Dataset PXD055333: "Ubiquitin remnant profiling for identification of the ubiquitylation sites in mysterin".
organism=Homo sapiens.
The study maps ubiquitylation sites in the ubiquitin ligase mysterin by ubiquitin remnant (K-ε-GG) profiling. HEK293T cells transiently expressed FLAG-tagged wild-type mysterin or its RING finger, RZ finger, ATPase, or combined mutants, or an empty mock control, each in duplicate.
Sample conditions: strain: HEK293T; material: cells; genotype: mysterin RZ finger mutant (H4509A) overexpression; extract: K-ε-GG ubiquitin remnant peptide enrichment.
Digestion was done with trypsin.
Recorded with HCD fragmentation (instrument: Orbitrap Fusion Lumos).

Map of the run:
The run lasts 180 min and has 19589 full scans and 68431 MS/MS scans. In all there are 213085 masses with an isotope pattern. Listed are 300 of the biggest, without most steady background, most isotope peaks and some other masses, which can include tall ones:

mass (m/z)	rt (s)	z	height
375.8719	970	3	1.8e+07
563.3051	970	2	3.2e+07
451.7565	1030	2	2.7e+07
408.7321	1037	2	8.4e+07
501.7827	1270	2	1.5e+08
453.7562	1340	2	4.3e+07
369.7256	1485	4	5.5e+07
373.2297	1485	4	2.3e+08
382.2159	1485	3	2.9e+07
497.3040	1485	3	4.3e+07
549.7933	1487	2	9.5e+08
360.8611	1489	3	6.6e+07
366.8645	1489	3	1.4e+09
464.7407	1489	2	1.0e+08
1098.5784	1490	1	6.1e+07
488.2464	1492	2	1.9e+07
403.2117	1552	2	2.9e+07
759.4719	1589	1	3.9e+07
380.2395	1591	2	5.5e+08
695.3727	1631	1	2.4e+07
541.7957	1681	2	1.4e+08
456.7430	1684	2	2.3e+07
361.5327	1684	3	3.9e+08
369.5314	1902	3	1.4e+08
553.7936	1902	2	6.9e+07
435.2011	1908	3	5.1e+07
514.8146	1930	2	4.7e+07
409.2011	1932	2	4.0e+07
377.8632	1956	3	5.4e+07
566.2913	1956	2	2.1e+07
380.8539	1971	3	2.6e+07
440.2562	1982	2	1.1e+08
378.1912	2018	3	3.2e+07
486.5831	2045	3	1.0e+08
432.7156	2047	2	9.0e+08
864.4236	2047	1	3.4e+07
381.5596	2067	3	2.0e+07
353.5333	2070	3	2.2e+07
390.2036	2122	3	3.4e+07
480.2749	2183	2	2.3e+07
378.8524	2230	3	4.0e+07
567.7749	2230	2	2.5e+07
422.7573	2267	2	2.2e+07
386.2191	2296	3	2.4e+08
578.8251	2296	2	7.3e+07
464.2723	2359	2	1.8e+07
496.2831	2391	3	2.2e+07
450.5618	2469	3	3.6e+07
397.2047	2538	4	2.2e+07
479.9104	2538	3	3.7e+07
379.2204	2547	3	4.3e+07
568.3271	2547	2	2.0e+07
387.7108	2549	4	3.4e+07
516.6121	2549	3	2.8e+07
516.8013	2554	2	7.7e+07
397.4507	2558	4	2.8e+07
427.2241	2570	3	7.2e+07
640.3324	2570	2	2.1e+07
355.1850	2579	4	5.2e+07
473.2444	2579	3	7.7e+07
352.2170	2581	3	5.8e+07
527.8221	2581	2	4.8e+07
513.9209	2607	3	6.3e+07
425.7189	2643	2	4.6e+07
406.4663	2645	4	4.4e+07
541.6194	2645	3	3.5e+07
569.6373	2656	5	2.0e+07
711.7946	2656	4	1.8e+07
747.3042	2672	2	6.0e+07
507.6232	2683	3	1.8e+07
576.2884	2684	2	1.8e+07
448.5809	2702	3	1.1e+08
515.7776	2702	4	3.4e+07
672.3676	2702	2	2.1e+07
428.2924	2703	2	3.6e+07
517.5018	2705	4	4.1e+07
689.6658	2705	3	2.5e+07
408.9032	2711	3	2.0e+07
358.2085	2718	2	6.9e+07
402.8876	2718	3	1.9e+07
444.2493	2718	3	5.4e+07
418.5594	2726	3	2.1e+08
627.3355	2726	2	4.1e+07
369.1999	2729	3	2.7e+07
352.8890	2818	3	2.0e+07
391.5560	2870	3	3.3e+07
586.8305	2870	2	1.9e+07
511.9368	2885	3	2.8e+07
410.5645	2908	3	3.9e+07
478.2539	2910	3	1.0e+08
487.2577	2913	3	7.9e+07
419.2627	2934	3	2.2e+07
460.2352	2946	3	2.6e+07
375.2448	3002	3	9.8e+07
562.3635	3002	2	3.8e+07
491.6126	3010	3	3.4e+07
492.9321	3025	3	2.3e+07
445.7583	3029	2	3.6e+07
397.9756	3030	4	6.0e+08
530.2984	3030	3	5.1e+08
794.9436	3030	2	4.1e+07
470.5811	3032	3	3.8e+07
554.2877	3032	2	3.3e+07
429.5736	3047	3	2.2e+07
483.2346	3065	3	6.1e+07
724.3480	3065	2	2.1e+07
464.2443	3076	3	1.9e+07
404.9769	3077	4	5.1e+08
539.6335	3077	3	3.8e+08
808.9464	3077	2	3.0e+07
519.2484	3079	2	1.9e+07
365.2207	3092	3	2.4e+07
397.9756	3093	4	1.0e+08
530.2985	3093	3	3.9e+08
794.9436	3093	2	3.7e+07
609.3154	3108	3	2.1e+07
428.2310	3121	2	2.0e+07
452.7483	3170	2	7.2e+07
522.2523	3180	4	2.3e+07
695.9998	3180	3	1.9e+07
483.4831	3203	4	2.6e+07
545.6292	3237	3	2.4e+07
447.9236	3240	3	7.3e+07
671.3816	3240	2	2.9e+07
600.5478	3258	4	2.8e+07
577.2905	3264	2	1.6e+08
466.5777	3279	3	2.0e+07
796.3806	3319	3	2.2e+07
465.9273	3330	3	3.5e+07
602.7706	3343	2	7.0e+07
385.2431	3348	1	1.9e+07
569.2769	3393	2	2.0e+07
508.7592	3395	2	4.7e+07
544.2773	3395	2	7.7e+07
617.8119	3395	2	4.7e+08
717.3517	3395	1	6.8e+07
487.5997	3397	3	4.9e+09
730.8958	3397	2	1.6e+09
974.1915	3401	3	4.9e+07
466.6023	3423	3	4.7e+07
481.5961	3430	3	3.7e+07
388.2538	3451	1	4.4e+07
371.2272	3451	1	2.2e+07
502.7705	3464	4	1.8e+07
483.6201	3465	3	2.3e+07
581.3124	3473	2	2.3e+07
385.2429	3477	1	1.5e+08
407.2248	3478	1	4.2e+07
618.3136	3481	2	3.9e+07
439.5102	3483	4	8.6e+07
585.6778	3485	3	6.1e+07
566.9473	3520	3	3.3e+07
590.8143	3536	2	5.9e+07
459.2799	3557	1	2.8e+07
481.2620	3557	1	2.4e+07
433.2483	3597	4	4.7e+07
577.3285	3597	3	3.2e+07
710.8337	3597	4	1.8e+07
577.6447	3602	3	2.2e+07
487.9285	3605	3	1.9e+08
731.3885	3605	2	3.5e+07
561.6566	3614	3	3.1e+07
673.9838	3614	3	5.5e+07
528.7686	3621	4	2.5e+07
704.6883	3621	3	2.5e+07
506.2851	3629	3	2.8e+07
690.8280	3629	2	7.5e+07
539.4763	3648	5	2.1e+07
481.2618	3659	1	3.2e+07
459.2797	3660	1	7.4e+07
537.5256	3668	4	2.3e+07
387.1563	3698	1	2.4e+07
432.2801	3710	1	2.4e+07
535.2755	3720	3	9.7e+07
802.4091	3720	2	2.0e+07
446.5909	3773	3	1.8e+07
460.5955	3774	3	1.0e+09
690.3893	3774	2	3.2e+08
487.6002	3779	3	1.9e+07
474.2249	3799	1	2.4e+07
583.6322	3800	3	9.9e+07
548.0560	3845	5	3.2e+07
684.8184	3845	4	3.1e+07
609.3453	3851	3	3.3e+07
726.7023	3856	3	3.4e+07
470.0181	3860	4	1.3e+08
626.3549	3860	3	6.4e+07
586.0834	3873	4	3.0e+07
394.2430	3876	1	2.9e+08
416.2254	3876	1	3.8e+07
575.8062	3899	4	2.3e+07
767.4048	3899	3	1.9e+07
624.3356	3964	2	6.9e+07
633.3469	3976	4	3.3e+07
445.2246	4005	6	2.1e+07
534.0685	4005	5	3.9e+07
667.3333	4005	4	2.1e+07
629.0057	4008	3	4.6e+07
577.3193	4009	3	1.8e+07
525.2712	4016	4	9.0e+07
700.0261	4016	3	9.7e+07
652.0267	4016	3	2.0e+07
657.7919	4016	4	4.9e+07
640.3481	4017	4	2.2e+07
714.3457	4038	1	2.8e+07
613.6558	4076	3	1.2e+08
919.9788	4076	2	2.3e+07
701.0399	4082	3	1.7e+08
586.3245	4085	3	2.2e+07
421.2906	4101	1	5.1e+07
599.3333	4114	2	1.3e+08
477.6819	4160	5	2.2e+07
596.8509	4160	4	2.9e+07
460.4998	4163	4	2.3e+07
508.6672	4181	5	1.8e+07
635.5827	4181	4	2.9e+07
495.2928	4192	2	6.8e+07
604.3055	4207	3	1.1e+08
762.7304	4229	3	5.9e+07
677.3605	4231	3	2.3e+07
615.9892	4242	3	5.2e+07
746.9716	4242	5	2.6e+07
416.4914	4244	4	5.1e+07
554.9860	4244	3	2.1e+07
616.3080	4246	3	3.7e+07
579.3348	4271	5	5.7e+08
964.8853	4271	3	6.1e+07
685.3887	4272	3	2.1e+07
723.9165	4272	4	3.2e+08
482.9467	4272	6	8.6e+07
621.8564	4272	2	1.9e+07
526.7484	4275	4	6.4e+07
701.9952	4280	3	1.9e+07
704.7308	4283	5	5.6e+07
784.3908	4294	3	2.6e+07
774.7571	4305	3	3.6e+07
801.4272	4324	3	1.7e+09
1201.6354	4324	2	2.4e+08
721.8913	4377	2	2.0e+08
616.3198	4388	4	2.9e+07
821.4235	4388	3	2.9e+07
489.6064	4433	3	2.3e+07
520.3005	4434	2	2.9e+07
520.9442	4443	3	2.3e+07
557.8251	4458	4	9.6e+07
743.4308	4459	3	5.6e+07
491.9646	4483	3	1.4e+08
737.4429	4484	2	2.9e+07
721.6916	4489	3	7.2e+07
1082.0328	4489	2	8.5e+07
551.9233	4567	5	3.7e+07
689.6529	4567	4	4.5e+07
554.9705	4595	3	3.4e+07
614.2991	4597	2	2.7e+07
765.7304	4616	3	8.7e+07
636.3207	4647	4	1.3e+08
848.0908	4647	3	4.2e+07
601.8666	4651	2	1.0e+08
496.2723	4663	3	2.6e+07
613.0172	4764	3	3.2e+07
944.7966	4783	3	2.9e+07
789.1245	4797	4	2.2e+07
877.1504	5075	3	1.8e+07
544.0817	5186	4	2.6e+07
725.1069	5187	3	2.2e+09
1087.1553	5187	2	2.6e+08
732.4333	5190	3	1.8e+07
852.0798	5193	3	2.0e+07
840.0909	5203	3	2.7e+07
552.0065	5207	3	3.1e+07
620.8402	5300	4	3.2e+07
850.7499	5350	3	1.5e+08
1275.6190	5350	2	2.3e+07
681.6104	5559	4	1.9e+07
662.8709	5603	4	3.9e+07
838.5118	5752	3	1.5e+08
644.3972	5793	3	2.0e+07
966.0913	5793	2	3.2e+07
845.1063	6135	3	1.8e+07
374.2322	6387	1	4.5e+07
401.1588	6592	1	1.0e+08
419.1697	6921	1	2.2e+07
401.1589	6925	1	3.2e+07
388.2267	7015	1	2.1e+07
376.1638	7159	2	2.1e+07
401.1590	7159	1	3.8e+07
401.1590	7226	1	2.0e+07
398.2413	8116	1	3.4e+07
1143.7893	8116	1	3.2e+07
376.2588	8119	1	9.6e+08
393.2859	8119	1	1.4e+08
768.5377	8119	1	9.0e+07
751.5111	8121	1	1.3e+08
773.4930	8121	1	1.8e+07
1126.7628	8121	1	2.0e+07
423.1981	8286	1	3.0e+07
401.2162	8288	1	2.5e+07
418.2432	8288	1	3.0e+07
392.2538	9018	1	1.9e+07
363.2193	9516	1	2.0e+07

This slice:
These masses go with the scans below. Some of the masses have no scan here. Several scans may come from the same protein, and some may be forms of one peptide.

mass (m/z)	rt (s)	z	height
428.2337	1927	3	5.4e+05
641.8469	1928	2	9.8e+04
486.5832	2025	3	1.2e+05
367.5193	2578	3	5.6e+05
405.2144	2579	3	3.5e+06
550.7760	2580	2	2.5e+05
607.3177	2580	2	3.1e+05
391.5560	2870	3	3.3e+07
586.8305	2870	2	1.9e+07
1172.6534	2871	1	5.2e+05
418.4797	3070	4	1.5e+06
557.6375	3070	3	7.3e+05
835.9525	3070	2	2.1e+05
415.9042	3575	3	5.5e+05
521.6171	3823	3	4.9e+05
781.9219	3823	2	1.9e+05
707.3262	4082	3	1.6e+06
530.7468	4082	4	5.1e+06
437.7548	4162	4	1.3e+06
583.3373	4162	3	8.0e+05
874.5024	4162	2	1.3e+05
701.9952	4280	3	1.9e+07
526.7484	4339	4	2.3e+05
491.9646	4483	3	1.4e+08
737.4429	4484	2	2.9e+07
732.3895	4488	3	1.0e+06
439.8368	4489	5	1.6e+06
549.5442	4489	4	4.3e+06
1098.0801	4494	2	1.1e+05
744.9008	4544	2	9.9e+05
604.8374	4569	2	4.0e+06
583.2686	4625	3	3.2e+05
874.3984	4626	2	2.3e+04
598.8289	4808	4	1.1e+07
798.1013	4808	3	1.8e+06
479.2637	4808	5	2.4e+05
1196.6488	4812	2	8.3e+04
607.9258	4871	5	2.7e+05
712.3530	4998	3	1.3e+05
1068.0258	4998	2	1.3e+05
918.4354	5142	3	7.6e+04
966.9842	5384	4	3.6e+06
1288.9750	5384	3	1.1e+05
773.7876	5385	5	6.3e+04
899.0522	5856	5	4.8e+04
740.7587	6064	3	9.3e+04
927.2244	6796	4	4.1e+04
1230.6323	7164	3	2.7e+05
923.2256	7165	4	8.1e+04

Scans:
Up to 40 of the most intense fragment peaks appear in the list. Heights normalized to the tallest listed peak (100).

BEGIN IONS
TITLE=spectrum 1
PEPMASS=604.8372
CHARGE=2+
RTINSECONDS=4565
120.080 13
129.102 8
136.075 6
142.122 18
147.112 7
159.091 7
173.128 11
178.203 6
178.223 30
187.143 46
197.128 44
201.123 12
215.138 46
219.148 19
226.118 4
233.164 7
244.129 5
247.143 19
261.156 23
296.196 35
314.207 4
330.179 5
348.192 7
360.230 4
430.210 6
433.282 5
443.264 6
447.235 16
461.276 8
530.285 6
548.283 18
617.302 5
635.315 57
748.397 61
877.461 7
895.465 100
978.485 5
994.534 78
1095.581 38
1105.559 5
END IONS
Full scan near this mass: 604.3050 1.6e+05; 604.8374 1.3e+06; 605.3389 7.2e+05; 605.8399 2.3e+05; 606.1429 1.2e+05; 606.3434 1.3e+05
Possible peptides:
1. ITVFLSTWNK	secure, 99%
What each peak is: 147.112 (y1 +K), 261.156 (y2 +N), 447.235 (y3 +W), 548.283 (y4 +T), 635.315 (y5 +S), 748.397 (y6 +L), 895.465 (y7 +F), 994.534 (y8 +V), 1095.581 (y9 +T), 215.138 (b2 +IT), 314.207 (b3 +V), 461.276 (b4 +F), 129.102 (y1-H2O), 244.129 (y2-NH3), 430.210 (y3-NH3), 617.302 (y5-H2O), 877.461 (y7-H2O), 197.128 (b2-H2O), 296.196 (b3-H2O), 443.264 (b4-H2O), 187.143 (a2), 433.282 (a4), 173.128 (TV-CO internal), 201.123 (TV internal), 219.148 (VF-CO internal), 247.143 (VF internal), 330.179 (TVF-H2O internal), 348.192 (TVF internal), 360.230 (VFL internal), 120.080 (imm(F)), 159.091 (imm(W))

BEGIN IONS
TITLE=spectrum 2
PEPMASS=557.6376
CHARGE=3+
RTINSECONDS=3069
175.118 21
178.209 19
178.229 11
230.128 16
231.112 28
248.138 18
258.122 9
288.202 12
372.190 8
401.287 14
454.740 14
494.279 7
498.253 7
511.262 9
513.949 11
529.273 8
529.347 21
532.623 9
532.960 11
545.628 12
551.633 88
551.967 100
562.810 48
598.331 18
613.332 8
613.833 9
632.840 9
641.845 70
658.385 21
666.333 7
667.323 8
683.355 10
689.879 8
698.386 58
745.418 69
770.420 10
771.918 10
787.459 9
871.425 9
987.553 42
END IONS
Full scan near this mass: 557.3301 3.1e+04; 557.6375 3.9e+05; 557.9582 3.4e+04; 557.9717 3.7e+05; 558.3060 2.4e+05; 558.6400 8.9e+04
Possible peptides:
1. QFLSAHK[GG]SEQLLR	secure, 99%
What each peak is: 175.118 (y1 +R), 288.202 (y2 +L), 401.287 (y3 +L), 529.347 (y4 +Q), 658.385 (y5 +E), 745.418 (y6 +S), 987.553 (y7 +K[GG]), 494.279 (y7^2), 562.810 (y8^2 +H), 598.331 (y9^2 +A), 641.845 (y10^2 +S), 698.386 (y11^2 +L), 771.918 (y12^2 +F), 632.840 (y10-H2O^2), 689.879 (y11-NH3^2), 258.122 (b2-H2O), 372.190 (b3-NH3), 529.273 (b5-H2O), 666.333 (b6-H2O), 667.323 (b6-NH3), 454.740 (b7-H2O^2), 498.253 (b8-H2O^2), 248.138 (a2), 551.633 (precursor-H2O^3), 551.967 (precursor-H2O^3 13C)

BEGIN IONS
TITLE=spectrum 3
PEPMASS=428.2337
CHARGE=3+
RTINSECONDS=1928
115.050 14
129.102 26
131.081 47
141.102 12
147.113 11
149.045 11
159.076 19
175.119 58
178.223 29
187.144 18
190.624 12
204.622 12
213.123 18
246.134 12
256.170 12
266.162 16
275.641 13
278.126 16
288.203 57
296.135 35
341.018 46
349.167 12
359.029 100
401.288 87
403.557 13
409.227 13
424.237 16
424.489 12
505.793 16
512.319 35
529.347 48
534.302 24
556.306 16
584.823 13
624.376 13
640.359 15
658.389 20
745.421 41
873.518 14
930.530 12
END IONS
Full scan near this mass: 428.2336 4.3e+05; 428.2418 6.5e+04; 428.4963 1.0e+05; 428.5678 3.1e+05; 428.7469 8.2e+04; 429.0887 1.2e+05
Compared with scan 2, this peptide measures about 388.21 Da lighter. The peaks in common include that scan's y1, y2, y3, y4, y5 and y6.
Possible peptides:
1. SAHK[GG]SEQLLR	secure, 99%
What each peak is: 175.119 (y1 +R), 288.203 (y2 +L), 401.288 (y3 +L), 529.347 (y4 +Q), 658.389 (y5 +E), 745.421 (y6 +S), 159.076 (b2 +SA), 296.135 (b3 +H), 512.319 (y4-NH3), 278.126 (b3-H2O), 131.081 (a2)

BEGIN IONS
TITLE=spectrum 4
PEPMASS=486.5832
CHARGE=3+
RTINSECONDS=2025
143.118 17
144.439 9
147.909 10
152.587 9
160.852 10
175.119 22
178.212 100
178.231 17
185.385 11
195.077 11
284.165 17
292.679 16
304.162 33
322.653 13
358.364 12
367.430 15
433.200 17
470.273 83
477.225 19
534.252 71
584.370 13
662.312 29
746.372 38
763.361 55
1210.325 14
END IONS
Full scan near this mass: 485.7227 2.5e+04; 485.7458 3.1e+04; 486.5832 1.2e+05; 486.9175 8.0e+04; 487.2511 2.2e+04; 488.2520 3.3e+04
Possible peptides:
1. LK[GG]NPQTQTEER	secure, 99%
What each peak is: 175.119 (y1 +R), 304.162 (y2 +E), 152.587 (y2^2), 433.200 (y3 +E), 534.252 (y4 +T), 662.312 (y5 +Q), 763.361 (y6 +T), 470.273 (b3 +LK[GG]N), 284.165 (b4^2 +P), 322.653 (y5-H2O^2)

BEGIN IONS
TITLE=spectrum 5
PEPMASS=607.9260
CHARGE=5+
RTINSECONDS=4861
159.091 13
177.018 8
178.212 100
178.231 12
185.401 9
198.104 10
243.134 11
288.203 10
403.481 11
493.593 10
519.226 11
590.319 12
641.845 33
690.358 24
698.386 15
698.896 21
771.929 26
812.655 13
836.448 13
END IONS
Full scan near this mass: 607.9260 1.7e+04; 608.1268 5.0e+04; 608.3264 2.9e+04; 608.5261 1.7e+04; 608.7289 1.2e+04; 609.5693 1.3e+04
Possible peptides:
1. C[Carbamidomethyl]QLK[GG]HTIALWQFLSAHK[GG]SEQLLR	outside chance, 35%
What each peak is: 288.203 (y2 +LR), 641.845 (y10^2), 698.386 (y11^2 +L), 771.929 (y12^2 +F), 590.319 (b9^2), 159.091 (imm(W))

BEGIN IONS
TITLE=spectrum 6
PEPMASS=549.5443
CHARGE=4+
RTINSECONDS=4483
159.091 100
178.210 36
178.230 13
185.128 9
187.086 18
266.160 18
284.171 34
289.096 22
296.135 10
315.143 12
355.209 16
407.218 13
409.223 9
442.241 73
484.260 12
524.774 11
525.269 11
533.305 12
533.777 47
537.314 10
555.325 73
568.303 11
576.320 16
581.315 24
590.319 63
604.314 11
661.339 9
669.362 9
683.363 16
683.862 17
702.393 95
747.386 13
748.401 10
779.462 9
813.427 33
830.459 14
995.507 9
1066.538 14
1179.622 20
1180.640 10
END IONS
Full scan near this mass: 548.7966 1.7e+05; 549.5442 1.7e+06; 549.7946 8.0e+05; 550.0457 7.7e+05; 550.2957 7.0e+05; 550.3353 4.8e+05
Possible peptides:
1. C[Carbamidomethyl]QLK[GG]HTIALWQFLSAHK	secure, 99%
What each peak is: 284.171 (y2 +HK), 355.209 (y3 +A), 442.241 (y4 +S), 555.325 (y5 +L), 702.393 (y6 +F), 830.459 (y7 +Q), 289.096 (b2 +C[Carbamidomethyl]Q), 995.507 (b7), 1066.538 (b8 +A), 533.777 (b8^2), 1179.622 (b9 +L), 590.319 (b9^2), 683.363 (b10^2 +W), 747.386 (b11^2 +Q), 266.160 (y2-H2O), 537.314 (y5-H2O), 813.427 (y7-NH3), 407.218 (y7-NH3^2), 524.774 (b8-H2O^2), 525.269 (b8-NH3^2), 581.315 (b9-H2O^2), 185.128 (IA internal), 296.135 (SAH internal), 315.143 (WQ internal), 409.223 (LSAH internal), 159.091 (imm(W)), 683.862 (b10^2 13C)

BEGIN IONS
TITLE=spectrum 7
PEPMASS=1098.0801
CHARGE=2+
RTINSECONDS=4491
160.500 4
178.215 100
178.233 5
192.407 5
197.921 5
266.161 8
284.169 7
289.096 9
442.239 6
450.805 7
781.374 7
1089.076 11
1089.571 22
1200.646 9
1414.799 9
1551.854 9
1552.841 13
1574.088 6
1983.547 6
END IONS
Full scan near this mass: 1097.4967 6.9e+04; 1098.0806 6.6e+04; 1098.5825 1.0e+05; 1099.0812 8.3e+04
Same neutral mass as scan 6, in a different charge state and at about the same time. Shared peaks include that scan's b2, y2 and y4.
Possible peptides:
1. C[Carbamidomethyl]QLK[GG]HTIALWQFLSAHK	probable, 90%
What each peak is: 284.169 (y2 +HK), 442.239 (y4 +SA), 1200.646 (y10), 1414.799 (y12 +TI), 1551.854 (y13 +H), 289.096 (b2 +C[Carbamidomethyl]Q), 781.374 (b5 +LK[GG]H), 266.161 (y2-H2O), 1089.076 (precursor-H2O^2), 1089.571 (precursor-NH3^2)

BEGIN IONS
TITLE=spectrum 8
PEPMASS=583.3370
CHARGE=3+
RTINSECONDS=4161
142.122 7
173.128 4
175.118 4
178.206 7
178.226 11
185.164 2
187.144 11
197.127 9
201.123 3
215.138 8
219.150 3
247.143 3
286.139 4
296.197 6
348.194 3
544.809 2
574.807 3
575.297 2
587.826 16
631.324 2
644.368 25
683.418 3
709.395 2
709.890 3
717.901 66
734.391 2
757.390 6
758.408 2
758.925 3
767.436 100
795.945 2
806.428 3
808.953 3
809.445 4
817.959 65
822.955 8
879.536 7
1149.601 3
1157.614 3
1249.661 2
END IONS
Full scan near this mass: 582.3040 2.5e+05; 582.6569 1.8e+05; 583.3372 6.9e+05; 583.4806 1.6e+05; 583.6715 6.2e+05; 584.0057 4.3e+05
Possible peptides:
1. ITVFLSTWNK[GG]LRR	secure, 99%
What each peak is: 175.118 (y1 +R), 587.826 (y8^2), 644.368 (y9^2 +L), 717.901 (y10^2 +F), 767.436 (y11^2 +V), 817.959 (y12^2 +T), 215.138 (b2 +IT), 709.395 (b11^2), 1157.614 (y8-NH3), 758.925 (y11-NH3^2), 808.953 (y12-H2O^2), 809.445 (y12-NH3^2), 197.127 (b2-H2O), 296.197 (b3-H2O), 187.144 (a2), 173.128 (TV-CO internal), 201.123 (TV internal), 219.150 (VF-CO internal), 247.143 (VF internal), 348.194 (TVF internal), 709.890 (b11^2 13C)

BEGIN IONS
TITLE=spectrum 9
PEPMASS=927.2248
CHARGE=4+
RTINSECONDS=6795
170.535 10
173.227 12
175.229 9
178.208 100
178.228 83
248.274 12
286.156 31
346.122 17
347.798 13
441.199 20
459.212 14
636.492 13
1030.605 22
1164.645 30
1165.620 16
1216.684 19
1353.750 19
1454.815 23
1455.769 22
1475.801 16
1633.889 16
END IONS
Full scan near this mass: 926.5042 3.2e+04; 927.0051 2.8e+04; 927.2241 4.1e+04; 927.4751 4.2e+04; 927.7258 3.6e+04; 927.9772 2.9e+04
Possible peptides:
1. ESEILPEM[Oxidation]ASQFPEEILLASC[Carbamidomethyl]VSVWK[GG]TAAVLK	uncertain, 50%
2. ESEILPEM[Oxidation]ASQFPEEILLASC[Carbamidomethyl]VSVWKTAAVLK[GG]	outside chance, 10%
What each peak is, taking the likeliest candidate: 1030.605 (y8), 1216.684 (y10 +SV), 1475.801 (y12 +C[Carbamidomethyl]V), 1633.889 (y14 +AS), 1164.645 (y20^2), 346.122 (b3 +ESE), 459.212 (b4 +I), 441.199 (b4-H2O)

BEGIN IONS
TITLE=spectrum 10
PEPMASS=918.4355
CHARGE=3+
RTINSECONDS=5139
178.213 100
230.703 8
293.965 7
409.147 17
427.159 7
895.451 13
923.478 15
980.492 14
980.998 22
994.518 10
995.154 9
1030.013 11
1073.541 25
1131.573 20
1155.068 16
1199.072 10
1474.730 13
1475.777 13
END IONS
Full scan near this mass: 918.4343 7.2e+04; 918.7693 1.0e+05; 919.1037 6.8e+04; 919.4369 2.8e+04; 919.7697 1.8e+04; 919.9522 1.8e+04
Possible peptides:
1. ENNSYSVDAAEVTELHVISYEVER	probable, 90%
What each peak is: 895.451 (y7), 994.518 (y8 +V), 1131.573 (y9 +H), 1474.730 (y12 +TEL), 980.492 (y17^2), 1030.013 (y18^2 +V), 1073.541 (y19^2 +S), 1155.068 (y20^2 +Y), 427.159 (b4-H2O), 980.998 (y17^2 13C)

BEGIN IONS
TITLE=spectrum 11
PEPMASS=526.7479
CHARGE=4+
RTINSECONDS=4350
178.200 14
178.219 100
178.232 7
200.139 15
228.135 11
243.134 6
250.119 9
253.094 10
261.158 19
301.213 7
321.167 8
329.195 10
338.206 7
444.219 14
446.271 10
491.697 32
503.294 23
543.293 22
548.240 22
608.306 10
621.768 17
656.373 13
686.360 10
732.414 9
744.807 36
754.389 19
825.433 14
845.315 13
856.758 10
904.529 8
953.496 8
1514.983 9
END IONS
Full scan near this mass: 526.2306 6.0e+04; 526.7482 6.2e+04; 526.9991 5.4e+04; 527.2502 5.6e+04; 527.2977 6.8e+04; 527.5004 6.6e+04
Possible peptides:
1. HDWNYEHLFMDIK[GG]NK	probable, 90%
2. HDWNYEHLFMDIKNK[GG]	outside chance, 10%
What each peak is, taking the likeliest candidate: 261.158 (y2 +NK), 503.294 (y3 +K[GG]), 253.094 (b2 +HD), 845.315 (b6), 491.697 (b7^2 +H), 548.240 (b8^2 +L), 621.768 (b9^2 +F), 744.807 (b11^2 +MD)

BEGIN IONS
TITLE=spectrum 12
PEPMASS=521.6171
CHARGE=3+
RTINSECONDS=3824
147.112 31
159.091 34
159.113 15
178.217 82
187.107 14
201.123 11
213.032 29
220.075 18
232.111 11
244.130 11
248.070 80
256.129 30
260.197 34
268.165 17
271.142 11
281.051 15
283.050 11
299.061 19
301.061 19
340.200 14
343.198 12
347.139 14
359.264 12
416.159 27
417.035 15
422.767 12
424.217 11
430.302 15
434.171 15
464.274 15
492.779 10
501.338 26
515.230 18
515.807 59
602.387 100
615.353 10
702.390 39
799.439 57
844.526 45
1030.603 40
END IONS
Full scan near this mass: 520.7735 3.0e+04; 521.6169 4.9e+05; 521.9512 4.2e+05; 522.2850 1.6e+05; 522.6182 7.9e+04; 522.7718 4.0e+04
Possible peptides:
1. SC[Carbamidomethyl]VSVWK[GG]TAAVLK	secure, 99%
What each peak is: 147.112 (y1 +K), 260.197 (y2 +L), 359.264 (y3 +V), 430.302 (y4 +A), 501.338 (y5 +A), 602.387 (y6 +T), 844.526 (y7 +K[GG]), 422.767 (y7^2), 1030.603 (y8 +W), 515.807 (y8^2), 248.070 (b2 +SC[Carbamidomethyl]), 347.139 (b3 +V), 434.171 (b4 +S), 416.159 (b4-H2O), 515.230 (b5-H2O), 220.075 (a2), 159.113 (VS-CO internal), 187.107 (VS internal), 244.130 (TAA internal), 343.198 (TAAV internal), 159.091 (imm(W))

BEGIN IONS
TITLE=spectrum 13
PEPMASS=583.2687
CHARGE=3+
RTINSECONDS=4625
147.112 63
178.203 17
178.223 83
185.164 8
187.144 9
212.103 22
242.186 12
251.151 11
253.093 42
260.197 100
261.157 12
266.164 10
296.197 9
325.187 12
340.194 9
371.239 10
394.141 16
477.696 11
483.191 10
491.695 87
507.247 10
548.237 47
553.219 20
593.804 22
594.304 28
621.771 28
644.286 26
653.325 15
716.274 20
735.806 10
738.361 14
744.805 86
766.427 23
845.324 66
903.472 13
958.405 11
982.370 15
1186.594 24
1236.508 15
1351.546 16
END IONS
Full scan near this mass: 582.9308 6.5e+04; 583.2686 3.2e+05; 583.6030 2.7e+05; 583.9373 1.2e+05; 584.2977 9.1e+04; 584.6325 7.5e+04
Against scan 11, the neutral mass is about 356.18 Da lighter. The peaks in common include that scan's b2, b6, b7^2, b8^2, b9^2 and b11^2. Shifted by that mass: scan 11's y3 to 147.112 (y1 here).
Possible peptides:
1. HDWNYEHLFMDIK	secure, 99%
What each peak is: 147.112 (y1 +K), 260.197 (y2 +I), 653.325 (y5 +FMD), 766.427 (y6 +L), 903.472 (y7 +H), 253.093 (b2 +HD), 553.219 (b4 +WN), 716.274 (b5 +Y), 845.324 (b6 +E), 982.370 (b7 +H), 491.695 (b7^2), 548.237 (b8^2 +L), 621.771 (b9^2 +F), 744.805 (b11^2 +MD), 242.186 (y2-H2O), 735.806 (b11-H2O^2), 251.151 (HL internal), 394.141 (FMD internal)

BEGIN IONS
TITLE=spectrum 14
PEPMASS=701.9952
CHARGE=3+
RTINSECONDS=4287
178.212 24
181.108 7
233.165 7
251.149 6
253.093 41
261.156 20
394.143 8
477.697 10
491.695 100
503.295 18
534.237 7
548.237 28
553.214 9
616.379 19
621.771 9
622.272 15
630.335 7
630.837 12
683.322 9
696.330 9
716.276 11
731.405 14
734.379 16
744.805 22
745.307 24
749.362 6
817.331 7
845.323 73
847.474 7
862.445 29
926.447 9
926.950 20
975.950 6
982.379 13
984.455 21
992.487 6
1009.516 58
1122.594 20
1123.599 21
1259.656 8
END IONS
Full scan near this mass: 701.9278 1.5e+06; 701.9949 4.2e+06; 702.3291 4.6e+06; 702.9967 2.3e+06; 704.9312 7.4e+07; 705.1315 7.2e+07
Same neutral mass as scan 11, in a different charge state. Shared peaks include that scan's b2, b6, b7^2, b8^2, b9^2, b11^2, y2 and y3.
Possible peptides:
1. HDWNYEHLFMDIK[GG]NK	probable, 95%
What each peak is: 261.156 (y2 +NK), 503.295 (y3 +K[GG]), 616.379 (y4 +I), 731.405 (y5 +D), 862.445 (y6 +M), 1009.516 (y7 +F), 1122.594 (y8 +L), 1259.656 (y9 +H), 630.335 (y9^2), 926.447 (y13^2), 253.093 (b2 +HD), 553.214 (b4 +WN), 716.276 (b5 +Y), 845.323 (b6 +E), 982.379 (b7 +H), 491.695 (b7^2), 548.237 (b8^2 +L), 621.771 (b9^2 +F), 744.805 (b11^2 +MD), 992.487 (y7-NH3), 817.331 (a6), 251.149 (HL internal), 394.143 (FMD internal), 745.307 (b11^2 13C), 1123.599 (y8 13C)

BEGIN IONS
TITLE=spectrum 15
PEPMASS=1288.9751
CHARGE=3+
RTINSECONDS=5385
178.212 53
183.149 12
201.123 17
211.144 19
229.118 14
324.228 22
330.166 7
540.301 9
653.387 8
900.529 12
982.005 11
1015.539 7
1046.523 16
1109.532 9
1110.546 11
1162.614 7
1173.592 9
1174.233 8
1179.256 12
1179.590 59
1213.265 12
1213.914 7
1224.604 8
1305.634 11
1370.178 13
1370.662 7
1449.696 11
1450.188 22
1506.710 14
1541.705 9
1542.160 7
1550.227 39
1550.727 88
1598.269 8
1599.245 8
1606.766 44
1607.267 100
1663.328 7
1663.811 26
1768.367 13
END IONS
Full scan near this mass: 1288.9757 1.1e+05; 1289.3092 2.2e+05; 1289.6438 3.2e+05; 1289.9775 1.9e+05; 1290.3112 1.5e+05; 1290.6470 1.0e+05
Possible peptides:
1. DLTPLILSNC[Carbamidomethyl]QYQVEEGRETVQEFDLEK[GG]IQR	probable, 90%
What each peak is: 900.529 (y6), 1015.539 (y7 +D), 1162.614 (y8 +F), 1110.546 (y17^2), 1305.634 (y20^2 +YQV), 1449.696 (y22^2 +C[Carbamidomethyl]Q), 1506.710 (y23^2 +N), 1550.227 (y24^2 +S), 1606.766 (y25^2 +L), 1663.328 (y26^2 +I), 1768.367 (y28^2 +PL), 1179.256 (y28^3), 229.118 (b2 +DL), 330.166 (b3 +T), 540.301 (b5 +PL), 653.387 (b6 +I), 1541.705 (y24-NH3^2), 1598.269 (y25-NH3^2), 201.123 (a2), 324.228 (PLI internal), 1450.188 (y22^2 13C), 1550.727 (y24^2 13C), 1607.267 (y25^2 13C)

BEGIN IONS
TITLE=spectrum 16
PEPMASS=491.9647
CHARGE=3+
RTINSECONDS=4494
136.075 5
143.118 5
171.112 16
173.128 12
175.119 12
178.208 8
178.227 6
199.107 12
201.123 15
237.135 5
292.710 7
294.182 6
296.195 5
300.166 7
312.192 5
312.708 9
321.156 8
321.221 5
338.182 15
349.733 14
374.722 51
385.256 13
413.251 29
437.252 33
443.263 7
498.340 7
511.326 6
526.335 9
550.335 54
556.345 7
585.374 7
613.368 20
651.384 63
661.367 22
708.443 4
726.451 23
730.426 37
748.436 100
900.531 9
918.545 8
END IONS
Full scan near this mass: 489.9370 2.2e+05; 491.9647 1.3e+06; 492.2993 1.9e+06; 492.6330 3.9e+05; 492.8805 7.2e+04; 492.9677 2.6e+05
Possible peptides:
1. LSLK[GG]GIPTLVYR	secure, 99%
What each peak is: 175.119 (y1 +R), 338.182 (y2 +Y), 437.252 (y3 +V), 550.335 (y4 +L), 651.384 (y5 +T), 748.436 (y6 +P), 374.722 (y6^2), 918.545 (y8 +GI), 201.123 (b2 +LS), 556.345 (b4 +LK[GG]), 613.368 (b5 +G), 726.451 (b6 +I), 321.156 (y2-NH3), 730.426 (y6-H2O), 900.531 (y8-H2O), 296.195 (b3-H2O), 708.443 (b6-H2O), 173.128 (a2), 585.374 (a5), 143.118 (GI-CO internal), 171.112 (GI internal), 199.107 (PT internal), 294.182 (IPT-H2O internal), 300.166 (K[GG]G internal), 312.192 (IPT internal), 413.251 (LK[GG]G internal), 443.263 (SLK[GG] internal), 526.335 (LK[GG]GI internal), 136.075 (imm(Y))

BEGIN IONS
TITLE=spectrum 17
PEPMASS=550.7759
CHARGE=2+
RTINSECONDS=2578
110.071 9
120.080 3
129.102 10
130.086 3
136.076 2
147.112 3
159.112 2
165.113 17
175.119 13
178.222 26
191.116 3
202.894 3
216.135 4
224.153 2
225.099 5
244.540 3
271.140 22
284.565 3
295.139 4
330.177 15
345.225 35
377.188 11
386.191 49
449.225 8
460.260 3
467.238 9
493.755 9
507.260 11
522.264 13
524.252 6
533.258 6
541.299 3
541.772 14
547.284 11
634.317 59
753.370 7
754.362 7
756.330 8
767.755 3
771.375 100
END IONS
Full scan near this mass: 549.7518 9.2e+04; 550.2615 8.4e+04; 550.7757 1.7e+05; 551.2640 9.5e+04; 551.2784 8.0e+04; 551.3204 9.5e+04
Possible peptides:
1. SK[GG]HSSDGLR	secure, 99%
What each peak is: 175.119 (y1 +R), 345.225 (y3 +GL), 547.284 (y5 +SD), 634.317 (y6 +S), 771.375 (y7 +H), 386.191 (y7^2), 507.260 (y8^2 +K[GG]), 330.177 (b2 +SK[GG]), 467.238 (b3 +H), 756.330 (b6 +SSD), 753.370 (y7-H2O), 377.188 (y7-H2O^2), 449.225 (b3-H2O), 541.772 (precursor-H2O^2), 225.099 (HS internal), 110.071 (imm(H))

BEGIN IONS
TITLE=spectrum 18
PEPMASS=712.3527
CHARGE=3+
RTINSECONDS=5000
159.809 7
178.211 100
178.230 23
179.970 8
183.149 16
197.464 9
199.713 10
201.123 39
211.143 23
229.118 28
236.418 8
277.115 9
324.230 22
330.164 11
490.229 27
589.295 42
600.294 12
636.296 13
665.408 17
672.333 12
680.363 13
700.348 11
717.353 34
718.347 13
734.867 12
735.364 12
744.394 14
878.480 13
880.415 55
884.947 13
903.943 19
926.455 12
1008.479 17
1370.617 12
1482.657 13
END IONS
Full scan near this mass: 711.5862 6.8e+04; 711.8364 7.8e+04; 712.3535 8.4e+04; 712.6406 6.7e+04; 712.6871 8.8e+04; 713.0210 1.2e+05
Possible peptides:
1. DLTPLILSNC[Carbamidomethyl]QYQVEEGR	probable, 90%
What each peak is: 490.229 (y4), 589.295 (y5 +V), 717.353 (y6 +Q), 880.415 (y7 +Y), 1008.479 (y8 +Q), 1482.657 (y12), 229.118 (b2 +DL), 330.164 (b3 +T), 201.123 (a2), 324.230 (PLI internal)

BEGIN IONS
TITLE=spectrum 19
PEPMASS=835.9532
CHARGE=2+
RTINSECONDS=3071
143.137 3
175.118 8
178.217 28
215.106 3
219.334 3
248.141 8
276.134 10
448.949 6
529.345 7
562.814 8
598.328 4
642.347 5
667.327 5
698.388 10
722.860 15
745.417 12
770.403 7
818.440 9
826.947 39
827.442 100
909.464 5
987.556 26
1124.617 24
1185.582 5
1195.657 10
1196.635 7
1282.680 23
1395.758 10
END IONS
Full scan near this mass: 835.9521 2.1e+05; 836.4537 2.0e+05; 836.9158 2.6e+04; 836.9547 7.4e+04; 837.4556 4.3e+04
The same neutral mass as scan 2, at another charge and at about the same time. Shared peaks include scan 2's y1, y4, y6, y7, y8^2, y9^2 and y11^2.
Possible peptides:
1. QFLSAHK[GG]SEQLLR	secure, 99%
What each peak is: 175.118 (y1 +R), 529.345 (y4 +QLL), 745.417 (y6 +SE), 987.556 (y7 +K[GG]), 1124.617 (y8 +H), 562.814 (y8^2), 1195.657 (y9 +A), 598.328 (y9^2), 1282.680 (y10 +S), 1395.758 (y11 +L), 698.388 (y11^2), 276.134 (b2 +QF), 667.327 (b6-NH3), 909.464 (b7-NH3), 248.141 (a2), 826.947 (precursor-H2O^2), 827.442 (precursor-NH3^2)

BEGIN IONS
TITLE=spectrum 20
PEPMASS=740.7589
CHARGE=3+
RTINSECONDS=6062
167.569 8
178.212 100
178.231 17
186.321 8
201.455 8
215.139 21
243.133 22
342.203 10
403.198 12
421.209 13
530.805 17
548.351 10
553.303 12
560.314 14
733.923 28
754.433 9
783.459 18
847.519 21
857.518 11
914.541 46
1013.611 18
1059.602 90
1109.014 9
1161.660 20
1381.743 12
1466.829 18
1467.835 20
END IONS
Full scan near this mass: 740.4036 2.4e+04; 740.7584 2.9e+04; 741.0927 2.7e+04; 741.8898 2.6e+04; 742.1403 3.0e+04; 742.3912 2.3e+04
Possible peptides:
1. ELVEIAVPENLVGAILGK[GG]GGK	favoured, 70%
2. ELVEIAVPENLVGAILGKGGK[GG]	outside chance, 15%
What each peak is, taking the likeliest candidate: 560.314 (y5), 857.518 (y8 +AIL), 914.541 (y9 +G), 1013.611 (y10 +V), 1466.829 (y14), 733.923 (y14^2), 783.459 (y15^2 +V), 243.133 (b2 +EL), 342.203 (b3 +V), 754.433 (b7), 215.139 (a2), 1467.835 (y14 13C)

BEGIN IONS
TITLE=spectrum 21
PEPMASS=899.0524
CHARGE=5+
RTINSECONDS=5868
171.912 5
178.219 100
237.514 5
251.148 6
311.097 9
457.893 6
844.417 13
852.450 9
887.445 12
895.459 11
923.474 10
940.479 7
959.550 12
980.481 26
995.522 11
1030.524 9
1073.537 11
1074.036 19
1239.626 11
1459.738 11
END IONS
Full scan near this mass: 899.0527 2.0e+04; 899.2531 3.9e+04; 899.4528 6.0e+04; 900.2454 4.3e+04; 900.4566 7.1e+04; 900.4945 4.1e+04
Possible peptides:
1. LHNEIVYAVEK[GG]LSKENNSYSVDAAEVTELHVISYEVER	outside chance, 30%
2. LHNEIVYAVEKLSK[GG]ENNSYSVDAAEVTELHVISYEVER	outside chance, 30%
What each peak is, taking the likeliest candidate: 895.459 (y7), 887.445 (y15^2), 980.481 (y17^2 +DA), 1073.537 (y19^2 +SV), 251.148 (b2 +LH), 940.479 (b8), 1459.738 (b25^2), 923.474 (b8-NH3), 1074.036 (y19^2 13C)

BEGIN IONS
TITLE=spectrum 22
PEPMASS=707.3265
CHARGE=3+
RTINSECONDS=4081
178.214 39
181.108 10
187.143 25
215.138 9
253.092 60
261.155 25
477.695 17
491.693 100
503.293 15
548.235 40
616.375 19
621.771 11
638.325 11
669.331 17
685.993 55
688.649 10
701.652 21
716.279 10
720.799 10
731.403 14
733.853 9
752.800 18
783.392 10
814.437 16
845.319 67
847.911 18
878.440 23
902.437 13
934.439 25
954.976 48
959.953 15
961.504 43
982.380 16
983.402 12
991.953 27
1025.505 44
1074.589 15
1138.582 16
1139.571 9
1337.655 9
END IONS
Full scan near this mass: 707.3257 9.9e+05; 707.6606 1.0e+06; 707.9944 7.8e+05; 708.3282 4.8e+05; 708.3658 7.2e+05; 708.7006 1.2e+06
Relative to scan 14, this peptide measures about 15.99 Da heavier. The peaks in common include that scan's b7, b7^2, b8^2, b9^2, y2, y3, y4 and y5. Shifted by that mass, divided by the ion's charge: scan 14's b11^2 to 752.800, y6 to 878.440, y7 to 1025.505, y8 to 1138.582, y9^2 to 638.325.
Possible peptides:
1. HDWNYEHLFM[Oxidation]DIK[GG]NK	probable, 95%
What each peak is: 261.155 (y2 +NK), 503.293 (y3 +K[GG]), 616.375 (y4 +I), 731.403 (y5 +D), 878.440 (y6 +M[Oxidation]), 1025.505 (y7 +F), 1138.582 (y8 +L), 638.325 (y9^2 +H), 934.439 (y13^2), 991.953 (y14^2 +D), 253.092 (b2 +HD), 716.279 (b5 +WNY), 845.319 (b6 +E), 982.380 (b7 +H), 491.693 (b7^2), 548.235 (b8^2 +L), 621.771 (b9^2 +F), 752.800 (b11^2 +M[Oxidation]D), 814.437 (y6-CH4SO), 961.504 (y7-CH4SO), 1074.589 (y8-CH4SO), 902.437 (y13-CH4SO^2), 959.953 (y14-CH4SO^2), 685.993 (precursor-CH4SO^3), 701.652 (precursor-NH3^3)

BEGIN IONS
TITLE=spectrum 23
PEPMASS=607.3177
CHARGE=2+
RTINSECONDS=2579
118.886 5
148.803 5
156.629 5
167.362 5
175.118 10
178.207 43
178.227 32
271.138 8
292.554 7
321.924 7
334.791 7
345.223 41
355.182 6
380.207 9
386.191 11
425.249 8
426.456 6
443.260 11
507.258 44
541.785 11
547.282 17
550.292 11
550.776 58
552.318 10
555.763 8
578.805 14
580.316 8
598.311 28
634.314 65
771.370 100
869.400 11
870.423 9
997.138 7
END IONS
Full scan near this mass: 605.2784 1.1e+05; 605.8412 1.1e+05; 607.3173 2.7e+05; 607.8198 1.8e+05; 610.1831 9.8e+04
Compared with scan 17, this peptide measures about 113.08 Da heavier. The two peak together, so the shorter may have broken off the longer in the ion source. Recurring here: scan 17's y1, y3, y5, y6, y7, y7^2 and y8^2. Shifted by that mass: scan 17's b2 to 443.260 (b3 here), b3 to 580.316 (b4 here), b6 to 869.400 (b7 here).
Possible peptides:
1. LSK[GG]HSSDGLR	secure, 99%
What each peak is: 175.118 (y1 +R), 345.223 (y3 +GL), 547.282 (y5 +SD), 634.314 (y6 +S), 771.370 (y7 +H), 386.191 (y7^2), 507.258 (y8^2 +K[GG]), 550.776 (y9^2 +S), 443.260 (b3 +LSK[GG]), 580.316 (b4 +H), 869.400 (b7 +SSD), 425.249 (b3-H2O), 598.311 (precursor-H2O^2)

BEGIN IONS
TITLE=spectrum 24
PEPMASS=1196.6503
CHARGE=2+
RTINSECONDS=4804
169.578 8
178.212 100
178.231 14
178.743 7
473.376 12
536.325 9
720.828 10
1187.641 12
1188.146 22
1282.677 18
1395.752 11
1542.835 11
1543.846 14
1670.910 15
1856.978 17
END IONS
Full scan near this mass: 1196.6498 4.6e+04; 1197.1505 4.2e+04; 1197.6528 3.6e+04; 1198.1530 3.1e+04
Possible peptides:
1. HTIALWQFLSAHK[GG]SEQLLR	probable, 90%
What each peak is: 1282.677 (y10), 1395.752 (y11 +L), 1542.835 (y12 +F), 1670.910 (y13 +Q), 1856.978 (y14 +W), 536.325 (b5), 1187.641 (precursor-H2O^2), 1188.146 (precursor-NH3^2), 1543.846 (y12 13C)

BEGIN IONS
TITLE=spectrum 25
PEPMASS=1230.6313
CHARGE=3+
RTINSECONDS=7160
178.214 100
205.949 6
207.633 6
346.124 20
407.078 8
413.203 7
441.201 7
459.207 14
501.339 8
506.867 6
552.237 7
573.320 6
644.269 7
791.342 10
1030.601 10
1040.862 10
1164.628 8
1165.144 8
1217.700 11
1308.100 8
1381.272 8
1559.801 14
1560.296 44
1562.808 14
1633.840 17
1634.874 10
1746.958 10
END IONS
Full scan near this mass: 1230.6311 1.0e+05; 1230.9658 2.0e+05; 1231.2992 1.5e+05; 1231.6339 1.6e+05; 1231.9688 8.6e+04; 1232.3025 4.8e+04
Possible peptides:
1. ESEILPEMASQFPEEILLASC[Carbamidomethyl]VSVWK[GG]TAAVLK	probable, 85%
2. ESEILPEMASQFPEEILLASC[Carbamidomethyl]VSVWKTAAVLK[GG]	outside chance, 5%
What each peak is, taking the likeliest candidate: 501.339 (y5), 1030.601 (y8 +WK[GG]T), 1746.958 (y15), 1164.628 (y20^2), 1559.801 (y27^2), 346.124 (b3 +ESE), 459.207 (b4 +I), 441.201 (b4-H2O), 644.269 (PEMASQ internal), 1560.296 (y27^2 13C)

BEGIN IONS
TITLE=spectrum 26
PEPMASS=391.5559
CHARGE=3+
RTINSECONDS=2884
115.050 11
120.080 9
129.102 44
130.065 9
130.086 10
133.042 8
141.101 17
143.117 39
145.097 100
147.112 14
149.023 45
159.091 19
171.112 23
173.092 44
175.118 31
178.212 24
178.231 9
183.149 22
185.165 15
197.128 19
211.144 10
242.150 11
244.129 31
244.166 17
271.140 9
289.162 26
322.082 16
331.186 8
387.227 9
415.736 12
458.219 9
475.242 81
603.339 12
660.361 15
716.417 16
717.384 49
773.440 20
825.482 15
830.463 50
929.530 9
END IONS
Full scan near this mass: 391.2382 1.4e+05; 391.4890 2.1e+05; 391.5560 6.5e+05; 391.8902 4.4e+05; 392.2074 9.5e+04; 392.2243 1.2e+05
Possible peptides:
1. TAAVLK[GG]WNR	secure, 99%
What each peak is: 175.118 (y1 +R), 289.162 (y2 +N), 475.242 (y3 +W), 717.384 (y4 +K[GG]), 830.463 (y5 +L), 415.736 (y5^2), 929.530 (y6 +V), 173.092 (b2 +TA), 244.129 (b3 +A), 458.219 (y3-NH3), 145.097 (a2), 143.117 (AV-CO internal), 171.112 (AV internal), 242.150 (AAV internal), 159.091 (imm(W))

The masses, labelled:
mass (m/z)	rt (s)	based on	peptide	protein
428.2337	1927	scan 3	SAHK[GG]SEQLLR	RNF213
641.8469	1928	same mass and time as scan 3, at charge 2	SAHK[GG]SEQLLR	RNF213
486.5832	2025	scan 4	LK[GG]NPQTQTEER	RNF213
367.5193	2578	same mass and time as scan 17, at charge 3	SK[GG]HSSDGLR	RNF213
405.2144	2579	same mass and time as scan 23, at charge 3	LSK[GG]HSSDGLR	RNF213
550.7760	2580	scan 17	SK[GG]HSSDGLR	RNF213
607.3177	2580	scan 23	LSK[GG]HSSDGLR	RNF213
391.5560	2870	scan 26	TAAVLK[GG]WNR	RNF213
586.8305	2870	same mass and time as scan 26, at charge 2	TAAVLK[GG]WNR	RNF213
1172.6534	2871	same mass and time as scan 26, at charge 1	TAAVLK[GG]WNR	RNF213
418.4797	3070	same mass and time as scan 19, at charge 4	QFLSAHK[GG]SEQLLR	RNF213
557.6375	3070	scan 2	QFLSAHK[GG]SEQLLR	RNF213
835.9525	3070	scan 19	QFLSAHK[GG]SEQLLR	RNF213
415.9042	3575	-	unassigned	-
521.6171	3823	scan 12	SC[Carbamidomethyl]VSVWK[GG]TAAVLK	RNF213
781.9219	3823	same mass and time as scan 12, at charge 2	SC[Carbamidomethyl]VSVWK[GG]TAAVLK	RNF213
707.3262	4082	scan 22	HDWNYEHLFM[Oxidation]DIK[GG]NK	RNF213
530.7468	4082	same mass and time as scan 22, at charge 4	HDWNYEHLFM[Oxidation]DIK[GG]NK	RNF213
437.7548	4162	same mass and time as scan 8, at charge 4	ITVFLSTWNK[GG]LRR	RNF213
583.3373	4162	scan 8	ITVFLSTWNK[GG]LRR	RNF213
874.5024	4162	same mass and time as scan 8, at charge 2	ITVFLSTWNK[GG]LRR	RNF213
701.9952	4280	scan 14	HDWNYEHLFMDIK[GG]NK	RNF213
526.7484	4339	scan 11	HDWNYEHLFMDIK[GG]NK (site uncertain)	RNF213
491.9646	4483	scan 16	LSLK[GG]GIPTLVYR	RNF213
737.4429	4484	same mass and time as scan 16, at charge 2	LSLK[GG]GIPTLVYR	RNF213
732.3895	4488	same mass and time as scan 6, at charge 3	C[Carbamidomethyl]QLK[GG]HTIALWQFLSAHK	RNF213
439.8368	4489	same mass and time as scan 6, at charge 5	C[Carbamidomethyl]QLK[GG]HTIALWQFLSAHK	RNF213
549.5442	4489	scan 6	C[Carbamidomethyl]QLK[GG]HTIALWQFLSAHK	RNF213
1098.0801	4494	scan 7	C[Carbamidomethyl]QLK[GG]HTIALWQFLSAHK	RNF213
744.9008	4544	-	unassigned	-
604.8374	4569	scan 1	ITVFLSTWNK	RNF213
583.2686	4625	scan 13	HDWNYEHLFMDIK	RNF213
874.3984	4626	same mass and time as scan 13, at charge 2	HDWNYEHLFMDIK	RNF213
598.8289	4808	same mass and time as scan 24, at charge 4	HTIALWQFLSAHK[GG]SEQLLR	RNF213
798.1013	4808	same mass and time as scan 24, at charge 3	HTIALWQFLSAHK[GG]SEQLLR	RNF213
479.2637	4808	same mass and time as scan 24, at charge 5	HTIALWQFLSAHK[GG]SEQLLR	RNF213
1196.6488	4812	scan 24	HTIALWQFLSAHK[GG]SEQLLR	RNF213
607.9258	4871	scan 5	C[Carbamidomethyl]QLK[GG]HTIALWQFLSAHK[GG]SEQLLR (only a guess)	RNF213, if the peptide is right
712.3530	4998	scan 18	DLTPLILSNC[Carbamidomethyl]QYQVEEGR	RNF213
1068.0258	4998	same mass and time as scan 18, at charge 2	DLTPLILSNC[Carbamidomethyl]QYQVEEGR	RNF213
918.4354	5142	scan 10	ENNSYSVDAAEVTELHVISYEVER	RNF213
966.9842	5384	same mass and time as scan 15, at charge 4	DLTPLILSNC[Carbamidomethyl]QYQVEEGRETVQEFDLEK[GG]IQR	RNF213
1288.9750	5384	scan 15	DLTPLILSNC[Carbamidomethyl]QYQVEEGRETVQEFDLEK[GG]IQR	RNF213
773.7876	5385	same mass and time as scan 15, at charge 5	DLTPLILSNC[Carbamidomethyl]QYQVEEGRETVQEFDLEK[GG]IQR	RNF213
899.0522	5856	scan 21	LHNEIVYAVEK[GG]LSKENNSYSVDAAEVTELHVISYEVER (only a guess)	RNF213, if the peptide is right
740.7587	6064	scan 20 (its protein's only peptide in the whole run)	ELVEIAVPENLVGAILGK[GG]GGK (site uncertain)	NOVA2 (rests on one peptide)
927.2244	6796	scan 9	ESEILPEM[Oxidation]ASQFPEEILLASC[Carbamidomethyl]VSVWK[GG]TAAVLK (uncertain)	RNF213, if the peptide is right
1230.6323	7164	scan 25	ESEILPEMASQFPEEILLASC[Carbamidomethyl]VSVWK[GG]TAAVLK (site uncertain)	RNF213
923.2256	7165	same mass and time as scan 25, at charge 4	ESEILPEMASQFPEEILLASC[Carbamidomethyl]VSVWK[GG]TAAVLK (site uncertain)	RNF213

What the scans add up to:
- Scans 1, 2, 3, 4, 6, 7, 8, 10, 11, 12, 13, 14, 15, 16, 17, 18, 19, 22, 23, 24, 25 and 26: 18 peptides of E3 ubiquitin-protein ligase RNF213 (RNF213, Q63HN8). These scans cover residues 4813-4822, 4829-4841, 4904-4958, 4971-4997, 5070-5092, 5141-5151 and 5170-5204 of its 5207 residues. Scans 5, 9 and 21 may belong here too.